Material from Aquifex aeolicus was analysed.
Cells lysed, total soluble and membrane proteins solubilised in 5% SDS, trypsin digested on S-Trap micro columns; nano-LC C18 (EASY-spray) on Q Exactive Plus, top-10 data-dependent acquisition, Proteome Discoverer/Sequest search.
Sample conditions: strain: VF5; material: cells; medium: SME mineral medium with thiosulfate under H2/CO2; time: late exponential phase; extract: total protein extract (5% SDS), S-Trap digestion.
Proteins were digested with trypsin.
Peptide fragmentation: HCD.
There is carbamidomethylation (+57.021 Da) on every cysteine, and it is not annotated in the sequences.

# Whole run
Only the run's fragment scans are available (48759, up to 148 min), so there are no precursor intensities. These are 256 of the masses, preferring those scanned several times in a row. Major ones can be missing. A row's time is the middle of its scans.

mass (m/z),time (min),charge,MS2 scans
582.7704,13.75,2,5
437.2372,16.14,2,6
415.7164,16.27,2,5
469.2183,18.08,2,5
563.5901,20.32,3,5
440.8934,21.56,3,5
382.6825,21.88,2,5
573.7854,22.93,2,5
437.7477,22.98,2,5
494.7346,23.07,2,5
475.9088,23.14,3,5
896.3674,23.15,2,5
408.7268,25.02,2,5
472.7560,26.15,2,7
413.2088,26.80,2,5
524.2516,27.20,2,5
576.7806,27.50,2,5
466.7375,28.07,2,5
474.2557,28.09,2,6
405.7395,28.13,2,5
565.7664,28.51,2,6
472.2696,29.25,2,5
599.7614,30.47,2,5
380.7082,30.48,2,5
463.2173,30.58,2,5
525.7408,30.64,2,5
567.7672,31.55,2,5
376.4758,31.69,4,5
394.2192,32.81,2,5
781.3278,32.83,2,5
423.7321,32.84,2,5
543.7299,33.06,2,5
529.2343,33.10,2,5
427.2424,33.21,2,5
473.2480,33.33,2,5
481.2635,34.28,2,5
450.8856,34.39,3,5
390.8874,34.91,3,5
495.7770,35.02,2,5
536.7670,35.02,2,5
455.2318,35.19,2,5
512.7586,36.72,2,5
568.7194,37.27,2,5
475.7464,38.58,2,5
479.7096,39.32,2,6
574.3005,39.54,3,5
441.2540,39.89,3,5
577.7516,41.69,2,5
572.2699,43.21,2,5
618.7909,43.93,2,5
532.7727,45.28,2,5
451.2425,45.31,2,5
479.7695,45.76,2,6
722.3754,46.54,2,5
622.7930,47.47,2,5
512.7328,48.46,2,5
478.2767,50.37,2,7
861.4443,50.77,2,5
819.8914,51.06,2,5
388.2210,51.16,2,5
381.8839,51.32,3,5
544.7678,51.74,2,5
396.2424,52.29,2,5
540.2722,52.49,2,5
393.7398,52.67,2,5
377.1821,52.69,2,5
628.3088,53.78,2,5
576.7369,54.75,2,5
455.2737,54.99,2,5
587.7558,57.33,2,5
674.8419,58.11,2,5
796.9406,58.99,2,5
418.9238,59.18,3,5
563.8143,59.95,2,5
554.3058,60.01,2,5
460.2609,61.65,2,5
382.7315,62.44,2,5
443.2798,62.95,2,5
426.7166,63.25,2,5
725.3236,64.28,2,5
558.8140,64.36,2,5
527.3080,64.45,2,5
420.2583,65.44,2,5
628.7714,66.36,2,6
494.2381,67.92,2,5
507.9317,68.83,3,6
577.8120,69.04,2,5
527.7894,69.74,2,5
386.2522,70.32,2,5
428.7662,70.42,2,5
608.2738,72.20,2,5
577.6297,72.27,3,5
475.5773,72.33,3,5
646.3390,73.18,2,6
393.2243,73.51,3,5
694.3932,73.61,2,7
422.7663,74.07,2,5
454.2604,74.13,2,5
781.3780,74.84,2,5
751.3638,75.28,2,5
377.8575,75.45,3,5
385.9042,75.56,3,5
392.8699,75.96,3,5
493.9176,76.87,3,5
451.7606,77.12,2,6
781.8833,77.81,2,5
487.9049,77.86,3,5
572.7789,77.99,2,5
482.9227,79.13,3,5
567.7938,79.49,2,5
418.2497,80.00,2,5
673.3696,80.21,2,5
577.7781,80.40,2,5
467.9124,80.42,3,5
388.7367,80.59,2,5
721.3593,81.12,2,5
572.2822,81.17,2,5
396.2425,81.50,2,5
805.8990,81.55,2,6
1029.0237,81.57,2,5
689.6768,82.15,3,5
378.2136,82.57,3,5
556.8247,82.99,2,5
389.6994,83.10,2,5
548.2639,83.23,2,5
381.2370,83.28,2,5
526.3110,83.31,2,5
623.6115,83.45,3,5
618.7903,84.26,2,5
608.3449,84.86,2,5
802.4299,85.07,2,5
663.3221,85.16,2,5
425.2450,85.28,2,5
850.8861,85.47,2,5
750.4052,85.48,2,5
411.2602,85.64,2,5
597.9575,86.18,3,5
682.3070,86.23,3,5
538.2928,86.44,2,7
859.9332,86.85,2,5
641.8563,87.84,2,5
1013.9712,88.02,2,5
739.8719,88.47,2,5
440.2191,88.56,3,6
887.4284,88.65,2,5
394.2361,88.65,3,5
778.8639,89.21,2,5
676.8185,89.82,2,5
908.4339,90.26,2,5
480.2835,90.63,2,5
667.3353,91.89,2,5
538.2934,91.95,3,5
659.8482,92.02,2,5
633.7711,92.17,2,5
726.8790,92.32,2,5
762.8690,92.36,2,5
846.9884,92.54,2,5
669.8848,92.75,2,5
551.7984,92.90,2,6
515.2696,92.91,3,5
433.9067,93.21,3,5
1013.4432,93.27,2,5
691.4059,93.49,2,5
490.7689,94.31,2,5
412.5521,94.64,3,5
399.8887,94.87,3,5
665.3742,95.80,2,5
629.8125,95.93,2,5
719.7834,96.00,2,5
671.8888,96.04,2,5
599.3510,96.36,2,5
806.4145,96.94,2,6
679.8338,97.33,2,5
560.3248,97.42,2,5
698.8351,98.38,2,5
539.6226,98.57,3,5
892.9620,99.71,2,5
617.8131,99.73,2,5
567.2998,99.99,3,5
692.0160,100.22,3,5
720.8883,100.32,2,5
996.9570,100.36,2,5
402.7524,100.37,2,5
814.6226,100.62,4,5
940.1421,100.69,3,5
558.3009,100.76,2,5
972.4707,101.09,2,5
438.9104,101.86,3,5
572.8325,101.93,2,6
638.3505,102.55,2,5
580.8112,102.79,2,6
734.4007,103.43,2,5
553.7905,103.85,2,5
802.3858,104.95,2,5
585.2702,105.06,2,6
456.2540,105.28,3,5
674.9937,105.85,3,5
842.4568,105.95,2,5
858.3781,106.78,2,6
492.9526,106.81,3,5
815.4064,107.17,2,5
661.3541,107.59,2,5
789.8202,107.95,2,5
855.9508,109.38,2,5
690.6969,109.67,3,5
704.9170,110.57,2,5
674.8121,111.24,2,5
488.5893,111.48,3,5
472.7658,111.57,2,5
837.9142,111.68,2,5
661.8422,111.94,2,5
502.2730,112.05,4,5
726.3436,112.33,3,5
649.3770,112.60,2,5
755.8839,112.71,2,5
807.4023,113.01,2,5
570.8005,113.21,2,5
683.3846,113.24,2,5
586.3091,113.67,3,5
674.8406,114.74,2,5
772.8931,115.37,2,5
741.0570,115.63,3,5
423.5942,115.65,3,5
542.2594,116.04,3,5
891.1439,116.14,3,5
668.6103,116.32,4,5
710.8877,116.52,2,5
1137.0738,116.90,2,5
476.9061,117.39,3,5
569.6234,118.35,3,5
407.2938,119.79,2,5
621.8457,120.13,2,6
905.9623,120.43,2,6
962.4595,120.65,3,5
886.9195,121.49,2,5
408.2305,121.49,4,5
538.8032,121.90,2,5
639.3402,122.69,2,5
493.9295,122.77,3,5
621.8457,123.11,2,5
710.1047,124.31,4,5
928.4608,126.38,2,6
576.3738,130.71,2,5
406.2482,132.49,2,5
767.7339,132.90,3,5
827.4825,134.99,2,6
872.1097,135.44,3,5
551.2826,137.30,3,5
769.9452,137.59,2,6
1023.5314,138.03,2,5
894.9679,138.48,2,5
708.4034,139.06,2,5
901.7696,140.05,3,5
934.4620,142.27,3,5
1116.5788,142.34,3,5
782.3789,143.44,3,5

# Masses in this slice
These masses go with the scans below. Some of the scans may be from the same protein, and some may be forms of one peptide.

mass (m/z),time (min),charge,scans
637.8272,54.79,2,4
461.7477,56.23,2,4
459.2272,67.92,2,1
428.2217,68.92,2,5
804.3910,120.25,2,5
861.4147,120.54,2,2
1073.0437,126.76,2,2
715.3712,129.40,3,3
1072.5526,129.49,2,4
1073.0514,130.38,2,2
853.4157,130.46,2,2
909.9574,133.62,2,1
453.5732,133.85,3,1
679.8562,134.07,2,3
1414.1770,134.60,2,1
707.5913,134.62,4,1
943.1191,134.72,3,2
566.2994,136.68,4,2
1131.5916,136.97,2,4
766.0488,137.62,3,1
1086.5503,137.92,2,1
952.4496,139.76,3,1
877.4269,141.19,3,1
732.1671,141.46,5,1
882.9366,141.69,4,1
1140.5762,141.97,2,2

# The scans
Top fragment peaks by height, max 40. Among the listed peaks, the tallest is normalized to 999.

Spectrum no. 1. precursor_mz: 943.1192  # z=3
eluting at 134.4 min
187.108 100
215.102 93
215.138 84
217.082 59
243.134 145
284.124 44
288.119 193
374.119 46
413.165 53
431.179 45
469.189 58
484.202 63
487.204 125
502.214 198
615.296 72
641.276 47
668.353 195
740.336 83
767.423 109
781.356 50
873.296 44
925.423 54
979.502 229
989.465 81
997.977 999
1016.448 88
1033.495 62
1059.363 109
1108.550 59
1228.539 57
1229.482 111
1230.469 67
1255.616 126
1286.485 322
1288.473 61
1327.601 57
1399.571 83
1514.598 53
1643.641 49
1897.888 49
Labelled peaks: 668.353 y6; 767.423 y7; 979.502 y9; 1108.550 y10; 1255.616 y11; 1897.888 y17; 997.977 y18++; 1033.495 y19++; 215.102 b2; 431.179 b4; 502.214 b5; 615.296 b6; 989.465 y18-NH3++; 284.124 b3-H2O; 413.165 b4-H2O; 484.202 b5-H2O; 187.108 a2; 217.082 internal SE; 288.119 internal SEA; 469.189 internal PPNC
Peptide candidates:
#1 DVSEAIFAPPNCTAVFEPDVPHMGVK: 90%
Protein: Myo-inositol-1-phosphate synthase GAPDH-like domain-containing protein (aq_1763, O67641)

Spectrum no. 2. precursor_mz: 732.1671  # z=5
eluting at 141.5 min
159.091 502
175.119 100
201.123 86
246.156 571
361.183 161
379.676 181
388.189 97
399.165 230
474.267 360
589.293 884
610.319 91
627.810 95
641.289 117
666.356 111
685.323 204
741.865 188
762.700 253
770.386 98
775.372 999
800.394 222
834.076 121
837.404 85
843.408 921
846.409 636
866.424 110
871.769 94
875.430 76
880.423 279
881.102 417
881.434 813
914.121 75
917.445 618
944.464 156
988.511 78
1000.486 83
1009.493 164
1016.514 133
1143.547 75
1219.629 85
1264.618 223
Labelled peaks: 175.119 y1; 246.156 y2; 361.183 y3; 474.267 y4; 589.293 y5; 775.372 y6; 388.189 y6++; 846.409 y7; 917.445 y8; 1016.514 y9; 988.511 b10; 627.810 b12++; 685.323 b13++; 741.865 b14++; 880.423 b17++; 944.464 b18++; 1143.547 b21++; 762.700 b21+++; 800.394 b22+++; 1264.618 b23++; 843.408 b23+++; 881.102 b24+++; 914.121 b25+++; 379.676 y6-NH3++; 201.123 internal TV; 399.165 internal PWD; 641.289 internal PWDIE; 159.091 imm(W); 881.434 b24+++ M+1
Peptide candidates:
#1 KGTVDVSGLMHEDIGGYKPWDIEIVAAWDIDAR: 99%
Protein: Myo-inositol-1-phosphate synthase GAPDH-like domain-containing protein (aq_1763, O67641)

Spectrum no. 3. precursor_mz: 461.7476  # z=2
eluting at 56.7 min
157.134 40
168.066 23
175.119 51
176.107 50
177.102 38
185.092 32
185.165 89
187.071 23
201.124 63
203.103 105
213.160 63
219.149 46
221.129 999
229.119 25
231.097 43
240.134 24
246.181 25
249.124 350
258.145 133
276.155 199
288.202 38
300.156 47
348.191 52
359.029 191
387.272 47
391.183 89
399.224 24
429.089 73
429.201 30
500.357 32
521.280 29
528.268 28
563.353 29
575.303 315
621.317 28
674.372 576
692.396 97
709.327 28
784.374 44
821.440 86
Labelled peaks: 276.155 y2; 391.183 y3; 575.303 y5; 674.372 y6; 821.440 y7; 249.124 b2; 348.191 b3; 258.145 y2-H2O; 221.129 a2; 185.165 internal VL-CO; 187.071 internal AD; 213.160 internal VL; 300.156 internal LAD; 399.224 internal VLAD; 429.201 internal LADE
Peptide candidates:
#1 TFVLADEK: 99%
Protein: Myo-inositol-1-phosphate synthase GAPDH-like domain-containing protein (aq_1763, O67641)

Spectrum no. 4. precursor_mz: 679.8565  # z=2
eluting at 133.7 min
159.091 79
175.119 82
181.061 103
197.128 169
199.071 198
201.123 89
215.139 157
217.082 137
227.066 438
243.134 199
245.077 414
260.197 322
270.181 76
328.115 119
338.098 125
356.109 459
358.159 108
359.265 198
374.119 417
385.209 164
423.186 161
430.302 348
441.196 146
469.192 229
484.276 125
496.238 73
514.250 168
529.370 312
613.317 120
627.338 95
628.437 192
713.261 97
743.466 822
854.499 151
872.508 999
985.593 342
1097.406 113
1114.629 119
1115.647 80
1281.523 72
Labelled peaks: 260.197 y2; 359.265 y3; 430.302 y4; 529.370 y5; 628.437 y6; 743.466 y7; 872.508 y8; 985.593 y9; 1114.629 y10; 245.077 b2; 374.119 b3; 854.499 y8-H2O; 227.066 b2-H2O; 356.109 b3-H2O; 469.192 b4-H2O; 713.261 b6-H2O; 217.082 a2; 215.139 internal EL-CO; 243.134 internal EL; 270.181 internal VVA; 358.159 internal DEL; 385.209 internal DVVA
Peptide candidates:
#1 EDELEDVVAVLK: 99%
Protein: Myo-inositol-1-phosphate synthase GAPDH-like domain-containing protein (aq_1763, O67641)

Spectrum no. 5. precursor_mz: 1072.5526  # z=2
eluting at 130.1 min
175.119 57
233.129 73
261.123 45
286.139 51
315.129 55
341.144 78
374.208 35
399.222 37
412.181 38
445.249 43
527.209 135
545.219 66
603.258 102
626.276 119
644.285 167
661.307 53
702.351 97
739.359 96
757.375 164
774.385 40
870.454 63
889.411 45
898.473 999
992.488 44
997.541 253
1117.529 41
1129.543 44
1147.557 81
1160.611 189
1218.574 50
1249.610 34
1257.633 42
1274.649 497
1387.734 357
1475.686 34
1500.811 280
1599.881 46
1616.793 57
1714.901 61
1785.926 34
Labelled peaks: 175.119 y1; 445.249 y4; 702.351 y7; 898.473 y9; 997.541 y10; 1160.611 y11; 1274.649 y12; 1387.734 y13; 1500.811 y14; 1599.881 y15; 1714.901 y16; 1785.926 y17; 545.219 b5; 644.285 b6; 757.375 b7; 870.454 b8; 1147.557 b10; 1257.633 y12-NH3; 341.144 b3-H2O; 412.181 b4-H2O; 527.209 b5-H2O; 626.276 b6-H2O; 739.359 b7-H2O; 1129.543 b10-H2O; 286.139 internal ADV; 315.129 internal QAD; 399.222 internal ADVL
Peptide candidates:
#1 ETQADVLINYVPVGAEQAAR: 99%
Protein: Myo-inositol-1-phosphate synthase GAPDH-like domain-containing protein (aq_1763, O67641)

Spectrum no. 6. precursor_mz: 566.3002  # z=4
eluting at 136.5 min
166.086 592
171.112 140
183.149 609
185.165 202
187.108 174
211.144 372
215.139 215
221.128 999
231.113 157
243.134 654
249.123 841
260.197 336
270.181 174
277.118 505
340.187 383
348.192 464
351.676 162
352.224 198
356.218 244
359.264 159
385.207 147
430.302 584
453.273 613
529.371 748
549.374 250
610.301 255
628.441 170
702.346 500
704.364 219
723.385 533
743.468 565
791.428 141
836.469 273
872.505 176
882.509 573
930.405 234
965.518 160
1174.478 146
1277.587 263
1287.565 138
Compared with scan 4, this peptide measures about 903.47 Da heavier. The peaks in common include scan 4's y2, y3, y4, y5, y6, y7 and y8. Shifted by that mass: scan 4's b3 to 1277.587 (b11 here).
Labelled peaks: 260.197 y2; 359.264 y3; 430.302 y4; 529.371 y5; 628.441 y6; 743.468 y7; 872.505 y8; 249.123 b2; 348.192 b3; 1277.587 b11; 231.113 b2-H2O; 221.128 a2; 270.181 internal VVA; 385.207 internal DVVA
Peptide candidates:
#1 TFVLADEKEDELEDVVAVLK: 99%
Protein: Myo-inositol-1-phosphate synthase GAPDH-like domain-containing protein (aq_1763, O67641)

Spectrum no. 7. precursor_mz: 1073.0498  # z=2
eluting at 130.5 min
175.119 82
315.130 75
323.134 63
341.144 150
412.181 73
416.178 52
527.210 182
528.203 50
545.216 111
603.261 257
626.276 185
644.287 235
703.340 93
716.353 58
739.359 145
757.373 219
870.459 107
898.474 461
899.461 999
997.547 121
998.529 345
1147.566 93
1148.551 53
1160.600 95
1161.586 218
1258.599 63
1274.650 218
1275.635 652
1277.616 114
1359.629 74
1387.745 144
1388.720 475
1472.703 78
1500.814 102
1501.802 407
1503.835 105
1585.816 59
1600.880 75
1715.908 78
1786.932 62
Relative to scan 5, the neutral mass is about 0.99 Da heavier. Recurring here: that scan's b5, b6, b7, b8, b10 and y1. Moved by the same mass: that scan's y7 to 703.340, y9 to 899.461, y10 to 998.529, y11 to 1161.586, y12 to 1275.635.
Labelled peaks: 175.119 y1; 703.340 y7; 899.461 y9; 998.529 y10; 1161.586 y11; 1275.635 y12; 1388.720 y13; 1501.802 y14; 1600.880 y15; 1715.908 y16; 1786.932 y17; 545.216 b5; 644.287 b6; 757.373 b7; 870.459 b8; 1147.566 b10; 1258.599 y12-NH3; 341.144 b3-H2O; 412.181 b4-H2O; 527.210 b5-H2O; 626.276 b6-H2O; 739.359 b7-H2O; 315.130 internal QAD; 416.178 internal TQAD
Peptide candidates:
#1 ETQADVLINYVPVGAEQ(deam)AAR: 90%
Protein: Myo-inositol-1-phosphate synthase GAPDH-like domain-containing protein (aq_1763, O67641)

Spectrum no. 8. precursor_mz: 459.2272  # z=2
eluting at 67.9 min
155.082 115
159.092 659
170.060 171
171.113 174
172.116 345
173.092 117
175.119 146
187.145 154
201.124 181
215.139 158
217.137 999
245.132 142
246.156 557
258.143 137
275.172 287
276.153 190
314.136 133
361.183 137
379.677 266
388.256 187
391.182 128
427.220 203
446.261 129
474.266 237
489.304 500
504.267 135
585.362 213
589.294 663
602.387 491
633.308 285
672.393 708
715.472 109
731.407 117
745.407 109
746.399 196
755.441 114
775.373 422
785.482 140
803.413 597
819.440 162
Compared with scan 2, the neutral mass is about 2739.36 Da lighter. The peaks in common include that scan's y1, y2, y3, y4, y5 and y6.
Labelled peaks: 175.119 y1; 246.156 y2; 361.183 y3; 474.266 y4; 589.294 y5; 775.373 y6; 379.677 y6-NH3++; 159.092 imm(W)
Peptide candidates:
#1 AAWDIDAR: 99%
Protein: Myo-inositol-1-phosphate synthase GAPDH-like domain-containing protein (aq_1763, O67641)

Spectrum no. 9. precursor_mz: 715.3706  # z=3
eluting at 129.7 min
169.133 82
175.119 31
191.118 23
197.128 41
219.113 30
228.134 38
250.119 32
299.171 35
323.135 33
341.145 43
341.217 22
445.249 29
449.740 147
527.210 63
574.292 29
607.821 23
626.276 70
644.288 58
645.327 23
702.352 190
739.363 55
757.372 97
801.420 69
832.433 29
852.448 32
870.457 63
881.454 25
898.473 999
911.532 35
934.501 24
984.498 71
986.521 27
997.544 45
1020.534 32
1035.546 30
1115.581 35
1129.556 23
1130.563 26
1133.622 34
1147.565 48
Same neutral mass as scan 5, in a different charge state and at about the same time. Recurring here: scan 5's b7, b8, b10, y1, y4, y7, y9 and y10.
Labelled peaks: 175.119 y1; 445.249 y4; 574.292 y5; 645.327 y6; 702.352 y7; 801.420 y8; 898.473 y9; 449.740 y9++; 997.544 y10; 644.288 b6; 757.372 b7; 870.457 b8; 984.498 b9; 1147.565 b10; 881.454 y9-NH3; 341.145 b3-H2O; 527.210 b5-H2O; 626.276 b6-H2O; 739.363 b7-H2O; 852.448 b8-H2O; 1129.556 b10-H2O; 169.133 internal VP-CO; 197.128 internal VP; 228.134 internal IN; 341.217 internal LIN; 1130.563 b10-H2O M+1
Peptide candidates:
#1 ETQADVLINYVPVGAEQAAR: 99%
Protein: Myo-inositol-1-phosphate synthase GAPDH-like domain-containing protein (aq_1763, O67641)

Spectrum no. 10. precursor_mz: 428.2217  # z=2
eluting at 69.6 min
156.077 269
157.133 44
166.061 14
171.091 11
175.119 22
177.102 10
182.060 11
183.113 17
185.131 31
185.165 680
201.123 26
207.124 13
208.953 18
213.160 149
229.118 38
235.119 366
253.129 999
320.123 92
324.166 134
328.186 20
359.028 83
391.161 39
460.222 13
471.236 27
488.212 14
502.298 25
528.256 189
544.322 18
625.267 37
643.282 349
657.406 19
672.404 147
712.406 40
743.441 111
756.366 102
Labelled peaks: 156.077 y1; 253.129 y2; 324.166 y3; 471.236 y4; 528.256 y5; 643.282 y6; 756.366 y7; 213.160 b2; 328.186 b3; 235.119 y2-H2O; 625.267 y6-H2O; 185.165 a2; 201.123 internal LD-CO; 229.118 internal LD; 320.123 internal DGF; 391.161 internal DGFA
Peptide candidates:
#1 VLDGFAPH: 99%
Protein: Myo-inositol-1-phosphate synthase GAPDH-like domain-containing protein (aq_1763, O67641)

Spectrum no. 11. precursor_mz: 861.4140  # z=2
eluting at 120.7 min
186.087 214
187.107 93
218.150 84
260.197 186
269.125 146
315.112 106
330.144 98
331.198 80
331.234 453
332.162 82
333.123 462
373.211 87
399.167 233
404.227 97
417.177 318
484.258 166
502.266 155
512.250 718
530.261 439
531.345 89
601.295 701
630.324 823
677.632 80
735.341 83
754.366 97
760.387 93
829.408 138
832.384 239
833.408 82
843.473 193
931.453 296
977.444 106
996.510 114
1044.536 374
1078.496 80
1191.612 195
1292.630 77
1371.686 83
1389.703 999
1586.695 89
Labelled peaks: 218.150 y2; 404.227 y3; 630.324 y5; 832.384 y7; 931.453 y8; 1044.536 y9; 1191.612 y10; 1389.703 y12; 186.087 b2; 333.123 b3; 1371.686 y12-H2O; 269.125 b3-CH4SO; 315.112 b3-H2O; 187.107 internal VS; 417.177 internal AM(ox)PT
Peptide candidates:
#1 NAM(ox)PTFIVSDPEWAK: 99%
Protein: Myo-inositol-1-phosphate synthase GAPDH-like domain-containing protein (aq_1763, O67641)

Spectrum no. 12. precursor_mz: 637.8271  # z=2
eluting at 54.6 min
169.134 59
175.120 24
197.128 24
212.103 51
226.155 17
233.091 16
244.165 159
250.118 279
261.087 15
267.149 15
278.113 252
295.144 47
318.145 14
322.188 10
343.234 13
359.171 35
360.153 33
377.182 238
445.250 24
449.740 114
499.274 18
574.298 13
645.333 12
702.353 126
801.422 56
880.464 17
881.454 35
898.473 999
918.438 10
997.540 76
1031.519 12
Against scan 9, the neutral mass is about 869.45 Da lighter. Shared peaks include that scan's y4, y5, y6, y7, y8, y9, y9++ and y10. Moved by the same mass: that scan's b10 to 278.113 (b2 here).
Labelled peaks: 175.120 y1; 445.250 y4; 574.298 y5; 645.333 y6; 702.353 y7; 801.422 y8; 898.473 y9; 449.740 y9++; 997.540 y10; 499.274 y10++; 278.113 b2; 377.182 b3; 880.464 y9-H2O; 881.454 y9-NH3; 261.087 b2-NH3; 359.171 b3-H2O; 360.153 b3-NH3; 250.118 a2; 169.134 internal VP-CO; 197.128 internal VP
Peptide candidates:
#1 NYVPVGAEQAAR: 99%
Protein: Myo-inositol-1-phosphate synthase GAPDH-like domain-containing protein (aq_1763, O67641)

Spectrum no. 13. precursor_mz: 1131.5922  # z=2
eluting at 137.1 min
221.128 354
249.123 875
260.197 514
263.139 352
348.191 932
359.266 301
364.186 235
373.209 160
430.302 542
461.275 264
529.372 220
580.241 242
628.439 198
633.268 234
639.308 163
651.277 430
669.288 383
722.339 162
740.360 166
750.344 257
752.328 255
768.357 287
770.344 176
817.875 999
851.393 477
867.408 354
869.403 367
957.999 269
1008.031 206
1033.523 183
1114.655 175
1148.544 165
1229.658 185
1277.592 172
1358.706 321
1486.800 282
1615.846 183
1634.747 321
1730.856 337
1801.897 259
The same neutral mass as scan 6, in a different charge state. The peaks in common include that scan's b2, b3, b11, y2, y3, y4, y5 and y6.
Labelled peaks: 260.197 y2; 359.266 y3; 430.302 y4; 529.372 y5; 628.439 y6; 1229.658 y11; 1358.706 y12; 1486.800 y13; 1615.846 y14; 1730.856 y15; 1801.897 y16; 957.999 y17++; 249.123 b2; 348.191 b3; 461.275 b4; 1033.523 b9; 1148.544 b10; 1277.592 b11; 1634.747 b14; 817.875 b14++; 867.408 b15++; 221.128 a2
Peptide candidates:
#1 TFVLADEKEDELEDVVAVLK: 99%
Protein: Myo-inositol-1-phosphate synthase GAPDH-like domain-containing protein (aq_1763, O67641)

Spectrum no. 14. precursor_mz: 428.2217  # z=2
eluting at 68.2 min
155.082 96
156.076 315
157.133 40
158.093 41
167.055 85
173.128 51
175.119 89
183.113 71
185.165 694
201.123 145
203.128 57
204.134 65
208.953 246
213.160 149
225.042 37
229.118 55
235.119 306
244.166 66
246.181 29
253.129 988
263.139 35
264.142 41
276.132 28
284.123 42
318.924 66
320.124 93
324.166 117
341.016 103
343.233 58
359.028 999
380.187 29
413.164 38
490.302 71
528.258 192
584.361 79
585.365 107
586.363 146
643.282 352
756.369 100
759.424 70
Same precursor as scan 10. Recurring here: that scan's b2, y1, y2, y3, y5, y6 and y7.
Labelled peaks: 156.076 y1; 253.129 y2; 324.166 y3; 528.258 y5; 643.282 y6; 756.369 y7; 213.160 b2; 235.119 y2-H2O; 185.165 a2; 201.123 internal LD-CO; 229.118 internal LD; 276.132 internal GFA; 320.124 internal DGF
Peptide candidates:
#1 VLDGFAPH: 99%
Protein: Myo-inositol-1-phosphate synthase GAPDH-like domain-containing protein (aq_1763, O67641)

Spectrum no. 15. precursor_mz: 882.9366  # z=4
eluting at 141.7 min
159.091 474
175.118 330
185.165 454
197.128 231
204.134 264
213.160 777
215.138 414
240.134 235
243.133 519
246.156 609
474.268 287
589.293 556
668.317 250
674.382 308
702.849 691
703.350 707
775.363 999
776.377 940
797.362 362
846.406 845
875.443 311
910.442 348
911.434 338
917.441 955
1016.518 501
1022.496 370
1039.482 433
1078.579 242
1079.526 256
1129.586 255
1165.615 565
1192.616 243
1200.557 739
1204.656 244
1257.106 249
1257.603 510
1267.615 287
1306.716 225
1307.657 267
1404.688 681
Compared with scan 2, the neutral mass is about 128.08 Da lighter. Recurring here: that scan's y1, y2, y4, y5, y6, y7, y8 and y9. Moved by the same mass, divided by the ion's charge: that scan's b23++ to 1200.557 (b22++ here).
Labelled peaks: 175.118 y1; 246.156 y2; 474.268 y4; 589.293 y5; 775.363 y6; 846.406 y7; 917.441 y8; 1016.518 y9; 1129.586 y10; 1200.557 b22++; 1257.106 b23++; 1022.496 y17-NH3++; 1079.526 y19-NH3++; 1257.603 y22-H2O++; 240.134 b3-H2O; 185.165 internal IV-CO; 213.160 internal IV; 215.138 internal IE-CO; 243.133 internal IE; 159.091 imm(W)
Peptide candidates:
#1 GTVDVSGLMHEDIGGYKPWDIEIVAAWDIDAR: 90%
Protein: Myo-inositol-1-phosphate synthase GAPDH-like domain-containing protein (aq_1763, O67641)

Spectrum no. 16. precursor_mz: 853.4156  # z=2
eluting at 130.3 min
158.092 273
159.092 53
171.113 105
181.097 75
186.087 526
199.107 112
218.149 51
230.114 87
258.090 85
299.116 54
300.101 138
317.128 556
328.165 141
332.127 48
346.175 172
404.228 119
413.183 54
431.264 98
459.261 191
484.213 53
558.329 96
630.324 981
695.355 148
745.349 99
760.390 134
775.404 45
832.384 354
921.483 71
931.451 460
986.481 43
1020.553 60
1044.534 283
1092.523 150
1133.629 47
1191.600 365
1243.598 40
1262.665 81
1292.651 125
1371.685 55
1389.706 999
Against scan 11, the neutral mass is about 16.00 Da lighter. The peaks in common include scan 11's y2, y3, y5, y7, y8, y9, y10 and y12. Shifted by that mass: that scan's b3 to 317.128.
Labelled peaks: 218.149 y2; 404.228 y3; 630.324 y5; 745.349 y6; 832.384 y7; 931.451 y8; 1044.534 y9; 1191.600 y10; 1292.651 y11; 1389.706 y12; 695.355 y12++; 186.087 b2; 317.128 b3; 1371.685 y12-H2O; 299.116 b3-H2O; 300.101 b3-NH3; 158.092 a2; 171.113 internal PT-CO; 181.097 internal PT-H2O; 199.107 internal PT; 328.165 internal PTF-H2O; 346.175 internal PTF; 413.183 internal PEW; 459.261 internal PTFI; 558.329 internal PTFIV; 159.092 imm(W)
Peptide candidates:
#1 NAMPTFIVSDPEWAK: 99%
Protein: Myo-inositol-1-phosphate synthase GAPDH-like domain-containing protein (aq_1763, O67641)

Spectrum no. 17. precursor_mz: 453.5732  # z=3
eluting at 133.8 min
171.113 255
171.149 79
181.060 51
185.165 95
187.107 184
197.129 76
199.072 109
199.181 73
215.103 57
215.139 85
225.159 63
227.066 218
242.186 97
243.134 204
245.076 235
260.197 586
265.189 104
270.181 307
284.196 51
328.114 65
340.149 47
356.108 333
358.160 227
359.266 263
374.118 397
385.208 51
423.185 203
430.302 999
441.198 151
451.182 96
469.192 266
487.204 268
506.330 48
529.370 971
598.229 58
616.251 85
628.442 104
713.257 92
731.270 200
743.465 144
The same neutral mass as scan 4, in a different charge state and at about the same time. The peaks in common include scan 4's b2, b3, y2, y3, y4, y5, y6 and y7.
Labelled peaks: 260.197 y2; 359.266 y3; 430.302 y4; 529.370 y5; 265.189 y5++; 628.442 y6; 743.465 y7; 245.076 b2; 374.118 b3; 487.204 b4; 616.251 b5; 731.270 b6; 242.186 y2-H2O; 227.066 b2-H2O; 356.108 b3-H2O; 469.192 b4-H2O; 598.229 b5-H2O; 713.257 b6-H2O; 171.113 internal VA; 187.107 internal DV-CO; 215.103 internal DV; 215.139 internal EL-CO; 243.134 internal EL; 270.181 internal VVA; 284.196 internal AVL; 340.149 internal DEL-H2O; 358.160 internal DEL; 385.208 internal DVVA
Peptide candidates:
#1 EDELEDVVAVLK: 99%
Protein: Myo-inositol-1-phosphate synthase GAPDH-like domain-containing protein (aq_1763, O67641)

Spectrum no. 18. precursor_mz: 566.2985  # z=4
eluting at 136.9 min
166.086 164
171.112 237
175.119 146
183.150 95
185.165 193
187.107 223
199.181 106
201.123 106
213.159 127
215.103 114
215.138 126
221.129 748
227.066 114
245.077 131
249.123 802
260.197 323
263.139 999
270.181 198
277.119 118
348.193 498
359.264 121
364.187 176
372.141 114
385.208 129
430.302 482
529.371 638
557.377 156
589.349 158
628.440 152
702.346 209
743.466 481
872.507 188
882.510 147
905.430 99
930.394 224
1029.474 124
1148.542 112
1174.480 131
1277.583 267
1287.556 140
The same neutral mass as scan 13, at another charge and at about the same time. Shared peaks include that scan's b3, b10, b11, y2, y3, y4, y5 and y6.
Labelled peaks: 260.197 y2; 359.264 y3; 430.302 y4; 529.371 y5; 628.440 y6; 743.466 y7; 872.507 y8; 249.123 b2; 348.193 b3; 1148.542 b10; 1277.583 b11; 221.129 a2; 171.112 internal VA; 185.165 internal VL-CO; 187.107 internal DV-CO; 213.159 internal VL; 215.103 internal DV; 227.066 internal DE-H2O; 245.077 internal DE; 270.181 internal VVA; 385.208 internal DVVA
Peptide candidates:
#1 TFVLADEKEDELEDVVAVLK: 99%
Protein: Myo-inositol-1-phosphate synthase GAPDH-like domain-containing protein (aq_1763, O67641)

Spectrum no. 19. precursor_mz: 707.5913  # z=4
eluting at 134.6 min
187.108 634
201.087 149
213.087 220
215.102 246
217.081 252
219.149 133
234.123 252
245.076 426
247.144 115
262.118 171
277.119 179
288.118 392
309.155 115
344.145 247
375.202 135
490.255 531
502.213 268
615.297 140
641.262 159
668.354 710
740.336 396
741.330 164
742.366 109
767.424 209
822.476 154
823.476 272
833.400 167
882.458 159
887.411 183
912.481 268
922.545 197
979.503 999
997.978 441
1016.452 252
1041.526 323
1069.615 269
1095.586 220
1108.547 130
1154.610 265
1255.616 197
The same neutral mass as scan 1, in a different charge state and at about the same time. The peaks in common include scan 1's b5, b6, y6, y7, y9, y10, y11 and y18++.
Labelled peaks: 668.354 y6; 767.424 y7; 882.458 y8; 979.503 y9; 490.255 y9++; 1108.547 y10; 1255.616 y11; 997.978 y18++; 215.102 b2; 502.213 b5; 615.297 b6; 833.400 b8; 187.108 a2; 201.087 internal EA; 213.087 internal PD; 217.081 internal SE; 219.149 internal VF-CO; 247.144 internal VF; 277.119 internal FE; 288.118 internal SEA; 309.155 internal PPN
Peptide candidates:
#1 DVSEAIFAPPNCTAVFEPDVPHMGVK: 90%
Protein: Myo-inositol-1-phosphate synthase GAPDH-like domain-containing protein (aq_1763, O67641)

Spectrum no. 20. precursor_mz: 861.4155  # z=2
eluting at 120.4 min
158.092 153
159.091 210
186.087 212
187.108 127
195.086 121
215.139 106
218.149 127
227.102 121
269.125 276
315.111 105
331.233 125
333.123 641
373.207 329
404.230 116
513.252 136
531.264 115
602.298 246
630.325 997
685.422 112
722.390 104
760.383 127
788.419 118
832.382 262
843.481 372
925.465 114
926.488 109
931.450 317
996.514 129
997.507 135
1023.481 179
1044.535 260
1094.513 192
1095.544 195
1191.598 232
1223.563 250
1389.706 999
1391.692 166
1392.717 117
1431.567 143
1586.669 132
Same precursor as scan 11 and at about the same time. Shared peaks include scan 11's y2, y3, y5, y7, y8, y9, y10 and y12.
Labelled peaks: 218.149 y2; 404.230 y3; 630.325 y5; 832.382 y7; 931.450 y8; 1044.535 y9; 1191.598 y10; 1389.706 y12; 186.087 b2; 333.123 b3; 269.125 b3-CH4SO; 315.111 b3-H2O; 158.092 a2; 187.108 internal VS; 227.102 internal PE; 159.091 imm(W)
Peptide candidates:
#1 NAM(ox)PTFIVSDPEWAK: 99%
Protein: Myo-inositol-1-phosphate synthase GAPDH-like domain-containing protein (aq_1763, O67641)

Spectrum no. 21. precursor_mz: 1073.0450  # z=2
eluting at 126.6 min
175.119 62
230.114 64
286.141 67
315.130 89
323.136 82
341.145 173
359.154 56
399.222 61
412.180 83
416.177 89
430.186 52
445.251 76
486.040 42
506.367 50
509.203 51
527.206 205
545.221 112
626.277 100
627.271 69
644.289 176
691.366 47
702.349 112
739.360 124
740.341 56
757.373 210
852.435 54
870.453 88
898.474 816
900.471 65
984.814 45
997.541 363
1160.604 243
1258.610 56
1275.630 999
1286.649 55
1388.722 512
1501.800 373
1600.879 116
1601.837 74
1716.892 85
Same precursor as scan 7, but 4 min earlier. A modification may sit on another residue here, which would move the fragments between the two sites. Shared peaks include scan 7's b6, b7, b8, y1, y12, y13, y14 and y15.
Labelled peaks: 175.119 y1; 445.251 y4; 702.349 y7; 898.474 y9; 997.541 y10; 1160.604 y11; 1275.630 y12; 1388.722 y13; 1501.800 y14; 1600.879 y15; 359.154 b3; 545.221 b5; 644.289 b6; 757.373 b7; 870.453 b8; 1258.610 y12-NH3; 341.145 b3-H2O; 412.180 b4-H2O; 527.206 b5-H2O; 626.277 b6-H2O; 739.360 b7-H2O; 740.341 b7-NH3; 852.435 b8-H2O; 230.114 internal TQ; 286.141 internal ADV; 315.130 internal QAD; 399.222 internal ADVL; 416.177 internal TQAD
Peptide candidates:
#1 ETQADVLIN(deam)YVPVGAEQAAR: 99%
Protein: Myo-inositol-1-phosphate synthase GAPDH-like domain-containing protein (aq_1763, O67641)

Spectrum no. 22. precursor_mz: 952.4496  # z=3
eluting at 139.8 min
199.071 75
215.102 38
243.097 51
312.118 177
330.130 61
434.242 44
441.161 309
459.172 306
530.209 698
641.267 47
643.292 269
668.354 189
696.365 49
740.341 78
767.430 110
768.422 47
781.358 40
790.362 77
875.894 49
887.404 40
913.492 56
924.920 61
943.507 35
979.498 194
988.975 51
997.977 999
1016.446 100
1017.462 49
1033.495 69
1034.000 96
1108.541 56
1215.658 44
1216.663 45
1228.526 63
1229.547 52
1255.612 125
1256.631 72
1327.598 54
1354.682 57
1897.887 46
Compared with scan 19, this peptide measures about 27.99 Da heavier. Shared peaks include scan 19's y6, y7, y9, y10, y11 and y18++. Shifted by that mass: scan 19's b2 to 243.097, b5 to 530.209, b6 to 643.292.
Labelled peaks: 434.242 y4; 668.354 y6; 767.430 y7; 979.498 y9; 1108.541 y10; 1255.612 y11; 1354.682 y12; 1897.887 y17; 997.977 y18++; 1033.495 y19++; 243.097 b2; 330.130 b3; 459.172 b4; 530.209 b5; 643.292 b6; 790.362 b7; 988.975 y18-H2O++; 312.118 b3-H2O; 441.161 b4-H2O; 215.102 a2; 641.267 internal PPNCTA; 1034.000 y19++ M+1
Peptide candidates:
#1 (fo)-DVSEAIFAPPNCTAVFEPDVPHMGVK: 90%
Protein: Myo-inositol-1-phosphate synthase GAPDH-like domain-containing protein (aq_1763, O67641)

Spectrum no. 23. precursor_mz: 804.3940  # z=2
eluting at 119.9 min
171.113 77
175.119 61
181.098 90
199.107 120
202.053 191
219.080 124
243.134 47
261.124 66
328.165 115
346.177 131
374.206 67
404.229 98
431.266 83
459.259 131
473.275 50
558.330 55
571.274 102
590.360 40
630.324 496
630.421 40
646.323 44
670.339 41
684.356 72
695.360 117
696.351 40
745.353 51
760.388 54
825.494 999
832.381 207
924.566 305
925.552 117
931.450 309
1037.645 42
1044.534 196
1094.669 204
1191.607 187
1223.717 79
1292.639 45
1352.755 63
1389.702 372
Compared with scan 11, the neutral mass is about 114.04 Da lighter. Shared peaks include scan 11's y3, y5, y7, y8, y9, y10 and y12. Moved by the same mass: that scan's b3 to 219.080 (b2 here).
Labelled peaks: 404.229 y3; 630.324 y5; 745.353 y6; 832.381 y7; 931.450 y8; 1044.534 y9; 1191.607 y10; 1292.639 y11; 1389.702 y12; 695.360 y12++; 219.080 b2; 328.165 internal PTF-H2O; 346.177 internal PTF; 459.259 internal PTFI; 558.330 internal PTFIV
Peptide candidates:
#1 AM(ox)PTFIVSDPEWAK: 99%
Protein: Myo-inositol-1-phosphate synthase GAPDH-like domain-containing protein (aq_1763, O67641)

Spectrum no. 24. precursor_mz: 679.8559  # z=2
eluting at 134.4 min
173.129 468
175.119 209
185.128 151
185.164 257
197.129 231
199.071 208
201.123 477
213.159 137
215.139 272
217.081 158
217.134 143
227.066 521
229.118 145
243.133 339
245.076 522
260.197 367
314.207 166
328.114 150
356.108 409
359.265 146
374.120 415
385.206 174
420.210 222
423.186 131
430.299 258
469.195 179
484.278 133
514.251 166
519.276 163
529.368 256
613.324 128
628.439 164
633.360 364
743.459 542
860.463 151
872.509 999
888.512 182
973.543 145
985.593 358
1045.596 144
Same neutral mass as scan 17, at another charge. Shared peaks include that scan's b2, b3, y2, y3, y4, y5, y6 and y7.
Labelled peaks: 260.197 y2; 359.265 y3; 430.299 y4; 529.368 y5; 628.439 y6; 743.459 y7; 872.509 y8; 985.593 y9; 245.076 b2; 374.120 b3; 227.066 b2-H2O; 356.108 b3-H2O; 469.195 b4-H2O; 217.081 a2; 185.164 internal VL-CO; 213.159 internal VL; 215.139 internal EL-CO; 243.133 internal EL; 385.206 internal DVVA
Peptide candidates:
#1 EDELEDVVAVLK: 99%
Protein: Myo-inositol-1-phosphate synthase GAPDH-like domain-containing protein (aq_1763, O67641)

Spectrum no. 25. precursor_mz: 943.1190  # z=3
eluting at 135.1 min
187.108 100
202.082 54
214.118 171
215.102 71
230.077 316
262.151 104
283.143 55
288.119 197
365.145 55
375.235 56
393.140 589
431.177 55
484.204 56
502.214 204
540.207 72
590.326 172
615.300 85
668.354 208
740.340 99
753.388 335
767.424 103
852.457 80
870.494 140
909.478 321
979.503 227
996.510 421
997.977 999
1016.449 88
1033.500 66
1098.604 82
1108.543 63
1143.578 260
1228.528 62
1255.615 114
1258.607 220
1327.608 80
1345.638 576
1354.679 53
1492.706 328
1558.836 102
Same precursor as scan 1. Shared peaks include that scan's b6, y6, y7, y9, y10, y11, y18++ and y19++.
Labelled peaks: 668.354 y6; 767.424 y7; 979.503 y9; 1108.543 y10; 1255.615 y11; 1354.679 y12; 997.977 y18++; 1033.500 y19++; 215.102 b2; 431.177 b4; 502.214 b5; 615.300 b6; 484.204 b5-H2O; 187.108 a2; 288.119 internal SEA
Peptide candidates:
#1 DVSEAIFAPPNCTAVFEPDVPHMGVK: 90%
Protein: Myo-inositol-1-phosphate synthase GAPDH-like domain-containing protein (aq_1763, O67641)

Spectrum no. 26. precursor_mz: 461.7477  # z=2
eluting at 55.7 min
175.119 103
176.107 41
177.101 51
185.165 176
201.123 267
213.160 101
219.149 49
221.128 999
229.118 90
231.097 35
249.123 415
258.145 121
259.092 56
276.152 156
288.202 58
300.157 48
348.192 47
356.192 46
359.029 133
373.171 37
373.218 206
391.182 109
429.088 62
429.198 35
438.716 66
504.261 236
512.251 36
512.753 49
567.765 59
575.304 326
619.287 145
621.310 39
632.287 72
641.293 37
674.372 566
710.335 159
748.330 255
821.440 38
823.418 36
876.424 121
The same precursor as scan 3. Shared peaks include scan 3's b2, b3, y2, y3, y5, y6 and y7.
Labelled peaks: 276.152 y2; 391.182 y3; 575.304 y5; 674.372 y6; 821.440 y7; 249.123 b2; 348.192 b3; 258.145 y2-H2O; 373.171 y3-H2O; 221.128 a2; 185.165 internal VL-CO; 213.160 internal VL; 300.157 internal LAD; 429.198 internal LADE
Peptide candidates:
#1 TFVLADEK: 98%
Protein: Myo-inositol-1-phosphate synthase GAPDH-like domain-containing protein (aq_1763, O67641)
Probably mixed in: VEEFKEDMPTR, charge 3, m/z 460.89; its peaks: 175.119 y1; 229.118 b2; 373.218 y3; 504.261 y4; 619.287 y5; 748.330 y6; 876.424 y7

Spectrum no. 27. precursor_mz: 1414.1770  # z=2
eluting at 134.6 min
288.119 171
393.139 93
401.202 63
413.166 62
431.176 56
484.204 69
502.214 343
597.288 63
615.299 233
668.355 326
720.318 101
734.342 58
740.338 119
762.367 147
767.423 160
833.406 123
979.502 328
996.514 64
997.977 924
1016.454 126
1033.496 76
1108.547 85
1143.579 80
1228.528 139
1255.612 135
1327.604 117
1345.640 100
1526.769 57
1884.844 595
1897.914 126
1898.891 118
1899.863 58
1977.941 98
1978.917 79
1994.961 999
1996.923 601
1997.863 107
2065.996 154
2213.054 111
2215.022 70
Same neutral mass as scan 19, at another charge and at about the same time. Shared peaks include scan 19's b6, b8, y6, y7, y9, y10, y11 and y18++.
Labelled peaks: 668.355 y6; 767.423 y7; 979.502 y9; 1108.547 y10; 1255.612 y11; 1526.769 y14; 1994.961 y18; 997.977 y18++; 2065.996 y19; 1033.496 y19++; 2213.054 y20; 431.176 b4; 502.214 b5; 615.299 b6; 762.367 b7; 833.406 b8; 413.166 b4-H2O; 484.204 b5-H2O; 597.288 b6-H2O; 288.119 internal SEA; 401.202 internal SEAI
Peptide candidates:
#1 DVSEAIFAPPNCTAVFEPDVPHMGVK: 90%
Protein: Myo-inositol-1-phosphate synthase GAPDH-like domain-containing protein (aq_1763, O67641)

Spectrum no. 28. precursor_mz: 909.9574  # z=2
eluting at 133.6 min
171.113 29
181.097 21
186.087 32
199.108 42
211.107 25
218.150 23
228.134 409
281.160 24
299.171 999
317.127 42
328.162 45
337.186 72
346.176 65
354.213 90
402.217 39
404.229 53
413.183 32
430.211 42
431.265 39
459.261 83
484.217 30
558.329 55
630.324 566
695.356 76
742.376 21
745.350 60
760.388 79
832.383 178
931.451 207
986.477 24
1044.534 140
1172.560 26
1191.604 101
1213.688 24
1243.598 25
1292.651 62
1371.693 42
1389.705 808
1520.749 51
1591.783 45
Against scan 16, this peptide measures about 113.08 Da heavier. Recurring here: scan 16's y6, y7, y8, y9, y10, y11, y12 and y12++. Shifted by that mass: scan 16's b2 to 299.171 (b3 here), b3 to 430.211 (b4 here).
Labelled peaks: 218.150 y2; 404.229 y3; 630.324 y5; 745.350 y6; 832.383 y7; 931.451 y8; 1044.534 y9; 1191.604 y10; 1292.651 y11; 1389.705 y12; 695.356 y12++; 1520.749 y13; 1591.783 y14; 228.134 b2; 299.171 b3; 430.211 b4; 1371.693 y12-H2O; 211.107 b2-NH3; 281.160 b3-H2O; 413.183 b4-NH3; 1172.560 b11-NH3; 402.217 a4; 171.113 internal PT-CO; 181.097 internal PT-H2O; 186.087 internal NA; 199.108 internal PT; 317.127 internal NAM; 346.176 internal PTF; 459.261 internal PTFI; 484.217 internal PEWA; 558.329 internal PTFIV
Peptide candidates:
#1 INAMPTFIVSDPEWAK: 99%
Protein: Myo-inositol-1-phosphate synthase GAPDH-like domain-containing protein (aq_1763, O67641)

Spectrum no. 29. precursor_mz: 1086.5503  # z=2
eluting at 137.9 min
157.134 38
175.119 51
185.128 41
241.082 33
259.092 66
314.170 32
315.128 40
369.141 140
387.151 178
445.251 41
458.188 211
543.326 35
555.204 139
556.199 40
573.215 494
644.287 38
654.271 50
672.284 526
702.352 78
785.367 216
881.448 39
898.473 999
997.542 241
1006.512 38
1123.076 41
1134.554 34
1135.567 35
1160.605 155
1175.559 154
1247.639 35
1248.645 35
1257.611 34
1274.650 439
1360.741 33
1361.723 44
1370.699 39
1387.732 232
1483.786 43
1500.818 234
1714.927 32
Against scan 5, the neutral mass is about 28.00 Da heavier. Shared peaks include that scan's y1, y4, y7, y9, y10, y11, y13 and y14. Moved by the same mass: that scan's b5 to 573.215, b6 to 672.284, b7 to 785.367, b10 to 1175.559.
Labelled peaks: 175.119 y1; 445.251 y4; 702.352 y7; 898.473 y9; 997.542 y10; 1160.605 y11; 1387.732 y13; 1500.818 y14; 259.092 b2; 387.151 b3; 458.188 b4; 573.215 b5; 672.284 b6; 785.367 b7; 1175.559 b10; 881.448 y9-NH3; 1370.699 y13-NH3; 1483.786 y14-NH3; 241.082 b2-H2O; 369.141 b3-H2O; 555.204 b5-H2O; 654.271 b6-H2O; 644.287 a6; 315.128 internal QAD
Peptide candidates:
#1 (fo)-ETQADVLINYVPVGAEQAAR: 90%
Protein: Myo-inositol-1-phosphate synthase GAPDH-like domain-containing protein (aq_1763, O67641)

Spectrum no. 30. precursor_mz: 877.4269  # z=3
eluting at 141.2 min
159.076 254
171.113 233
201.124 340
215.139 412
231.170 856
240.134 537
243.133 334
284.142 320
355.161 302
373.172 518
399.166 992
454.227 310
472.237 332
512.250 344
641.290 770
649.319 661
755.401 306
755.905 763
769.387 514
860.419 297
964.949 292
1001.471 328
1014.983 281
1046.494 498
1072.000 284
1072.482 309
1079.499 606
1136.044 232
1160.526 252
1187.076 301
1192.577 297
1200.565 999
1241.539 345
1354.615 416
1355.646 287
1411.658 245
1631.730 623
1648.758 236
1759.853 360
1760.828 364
Labelled peaks: 231.170 y2; 1187.076 y21++; 159.076 b2; 373.172 b4; 472.237 b5; 860.419 b9; 1241.539 b12; 1354.615 b13; 1411.658 b14; 1631.730 b16; 1759.853 b17; 1079.499 b20++; 1136.044 b21++; 1200.565 b22++; 240.134 b3-H2O; 355.161 b4-H2O; 454.227 b5-H2O; 171.113 internal GL; 201.124 internal TV; 215.139 internal IE-CO; 243.133 internal IE; 284.142 internal PW; 399.166 internal PWD; 512.250 internal PWDI; 641.290 internal PWDIE
Peptide candidates:
#1 GTVDVSGLMHEDIGGYKPWDIEIV: 90%
Protein: Myo-inositol-1-phosphate synthase GAPDH-like domain-containing protein (aq_1763, O67641)

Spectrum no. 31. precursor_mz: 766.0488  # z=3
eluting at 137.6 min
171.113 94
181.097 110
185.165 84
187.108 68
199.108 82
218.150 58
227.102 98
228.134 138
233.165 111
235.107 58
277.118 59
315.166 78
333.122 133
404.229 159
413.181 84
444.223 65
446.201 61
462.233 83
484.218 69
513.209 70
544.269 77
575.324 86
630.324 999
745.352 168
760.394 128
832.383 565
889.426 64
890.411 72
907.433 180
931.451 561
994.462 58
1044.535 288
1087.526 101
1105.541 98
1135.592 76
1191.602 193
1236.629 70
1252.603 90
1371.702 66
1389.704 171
Relative to scan 20, the neutral mass is about 574.31 Da heavier. Shared peaks include that scan's y2, y3, y5, y7, y8, y9, y10 and y12. Shifted by that mass: that scan's b2 to 760.394 (b8 here), b3 to 907.433 (b9 here).
Labelled peaks: 218.150 y2; 404.229 y3; 630.324 y5; 745.352 y6; 832.383 y7; 931.451 y8; 1044.535 y9; 1191.602 y10; 1389.704 y12; 228.134 b3; 315.166 b4; 462.233 b5; 575.324 b6; 760.394 b8; 907.433 b9; 1105.541 b11; 1252.603 b12; 1371.702 y12-H2O; 444.223 b5-H2O; 889.426 b9-H2O; 890.411 b9-NH3; 1087.526 b11-H2O; 171.113 internal PT-CO; 181.097 internal PT-H2O; 187.108 internal VS; 199.108 internal PT; 227.102 internal PE; 235.107 internal SF; 333.122 internal NAM(ox); 413.181 internal PEW; 484.218 internal PEWA
Peptide candidates:
#1 AGVSFINAM(ox)PTFIVSDPEWAK: 99%
Protein: Myo-inositol-1-phosphate synthase GAPDH-like domain-containing protein (aq_1763, O67641)

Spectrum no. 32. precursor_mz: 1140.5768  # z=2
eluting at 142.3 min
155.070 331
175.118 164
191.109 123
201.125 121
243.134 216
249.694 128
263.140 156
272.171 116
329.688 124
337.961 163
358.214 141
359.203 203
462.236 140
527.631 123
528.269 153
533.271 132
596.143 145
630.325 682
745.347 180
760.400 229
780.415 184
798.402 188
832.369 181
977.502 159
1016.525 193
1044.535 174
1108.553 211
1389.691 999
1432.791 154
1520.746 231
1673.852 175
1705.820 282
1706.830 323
Against scan 31, the neutral mass is about 15.99 Da lighter. Recurring here: scan 31's b5, b8, y5, y6, y7, y9 and y12.
Labelled peaks: 533.271 y4; 630.325 y5; 745.347 y6; 832.369 y7; 1044.535 y9; 1389.691 y12; 1520.746 y13; 1705.820 y15; 462.236 b5; 760.400 b8; 201.125 y2-NH3; 1706.830 y15 M+1
Peptide candidates:
#1 AGVSFINAMPTFIVSDPEWAK: 90%
Protein: Myo-inositol-1-phosphate synthase GAPDH-like domain-containing protein (aq_1763, O67641)

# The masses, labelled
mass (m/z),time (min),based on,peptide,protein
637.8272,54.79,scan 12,NYVPVGAEQAAR,Myo-inositol-1-phosphate synthase GAPDH-like domain-containing protein (O67641)
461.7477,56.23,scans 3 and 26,TFVLADEK,Myo-inositol-1-phosphate synthase GAPDH-like domain-containing protein (O67641)
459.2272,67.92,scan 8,AAWDIDAR,Myo-inositol-1-phosphate synthase GAPDH-like domain-containing protein (O67641)
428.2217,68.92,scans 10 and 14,VLDGFAPH,Myo-inositol-1-phosphate synthase GAPDH-like domain-containing protein (O67641)
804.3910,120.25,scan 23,AM(ox)PTFIVSDPEWAK,Myo-inositol-1-phosphate synthase GAPDH-like domain-containing protein (O67641)
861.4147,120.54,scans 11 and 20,NAM(ox)PTFIVSDPEWAK,Myo-inositol-1-phosphate synthase GAPDH-like domain-containing protein (O67641)
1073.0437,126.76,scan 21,ETQADVLIN(deam)YVPVGAEQAAR,Myo-inositol-1-phosphate synthase GAPDH-like domain-containing protein (O67641)
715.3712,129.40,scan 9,ETQADVLINYVPVGAEQAAR,Myo-inositol-1-phosphate synthase GAPDH-like domain-containing protein (O67641)
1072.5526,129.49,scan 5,ETQADVLINYVPVGAEQAAR,Myo-inositol-1-phosphate synthase GAPDH-like domain-containing protein (O67641)
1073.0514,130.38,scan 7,ETQADVLINYVPVGAEQ(deam)AAR,Myo-inositol-1-phosphate synthase GAPDH-like domain-containing protein (O67641)
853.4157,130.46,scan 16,NAMPTFIVSDPEWAK,Myo-inositol-1-phosphate synthase GAPDH-like domain-containing protein (O67641)
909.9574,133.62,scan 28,INAMPTFIVSDPEWAK,Myo-inositol-1-phosphate synthase GAPDH-like domain-containing protein (O67641)
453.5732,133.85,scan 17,EDELEDVVAVLK,Myo-inositol-1-phosphate synthase GAPDH-like domain-containing protein (O67641)
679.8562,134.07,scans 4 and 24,EDELEDVVAVLK,Myo-inositol-1-phosphate synthase GAPDH-like domain-containing protein (O67641)
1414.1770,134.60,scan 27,DVSEAIFAPPNCTAVFEPDVPHMGVK,Myo-inositol-1-phosphate synthase GAPDH-like domain-containing protein (O67641)
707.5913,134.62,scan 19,DVSEAIFAPPNCTAVFEPDVPHMGVK,Myo-inositol-1-phosphate synthase GAPDH-like domain-containing protein (O67641)
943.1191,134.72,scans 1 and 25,DVSEAIFAPPNCTAVFEPDVPHMGVK,Myo-inositol-1-phosphate synthase GAPDH-like domain-containing protein (O67641)
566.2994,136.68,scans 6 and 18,TFVLADEKEDELEDVVAVLK,Myo-inositol-1-phosphate synthase GAPDH-like domain-containing protein (O67641)
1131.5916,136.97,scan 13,TFVLADEKEDELEDVVAVLK,Myo-inositol-1-phosphate synthase GAPDH-like domain-containing protein (O67641)
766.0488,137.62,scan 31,AGVSFINAM(ox)PTFIVSDPEWAK,Myo-inositol-1-phosphate synthase GAPDH-like domain-containing protein (O67641)
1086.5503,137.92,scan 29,(fo)-ETQADVLINYVPVGAEQAAR,Myo-inositol-1-phosphate synthase GAPDH-like domain-containing protein (O67641)
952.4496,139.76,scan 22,(fo)-DVSEAIFAPPNCTAVFEPDVPHMGVK,Myo-inositol-1-phosphate synthase GAPDH-like domain-containing protein (O67641)
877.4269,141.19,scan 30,GTVDVSGLMHEDIGGYKPWDIEIV,Myo-inositol-1-phosphate synthase GAPDH-like domain-containing protein (O67641)
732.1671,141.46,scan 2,KGTVDVSGLMHEDIGGYKPWDIEIVAAWDIDAR,Myo-inositol-1-phosphate synthase GAPDH-like domain-containing protein (O67641)
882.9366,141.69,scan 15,GTVDVSGLMHEDIGGYKPWDIEIVAAWDIDAR,Myo-inositol-1-phosphate synthase GAPDH-like domain-containing protein (O67641)
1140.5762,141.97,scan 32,AGVSFINAMPTFIVSDPEWAK,Myo-inositol-1-phosphate synthase GAPDH-like domain-containing protein (O67641)

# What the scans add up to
- Scans 1, 2, 3, 4, 5, 6, 7, 8, 9, 10, 11, 12, 13, 14, 15, 16, 17, 18, 19, 20, 21, 22, 23, 24, 25, 26, 27, 28, 29, 30, 31 and 32: 15 peptides of Myo-inositol-1-phosphate synthase GAPDH-like domain-containing protein (aq_1763, O67641). These scans cover residues 25-57, 62-87, 93-100, 109-148 and 157-177 of its 364 residues.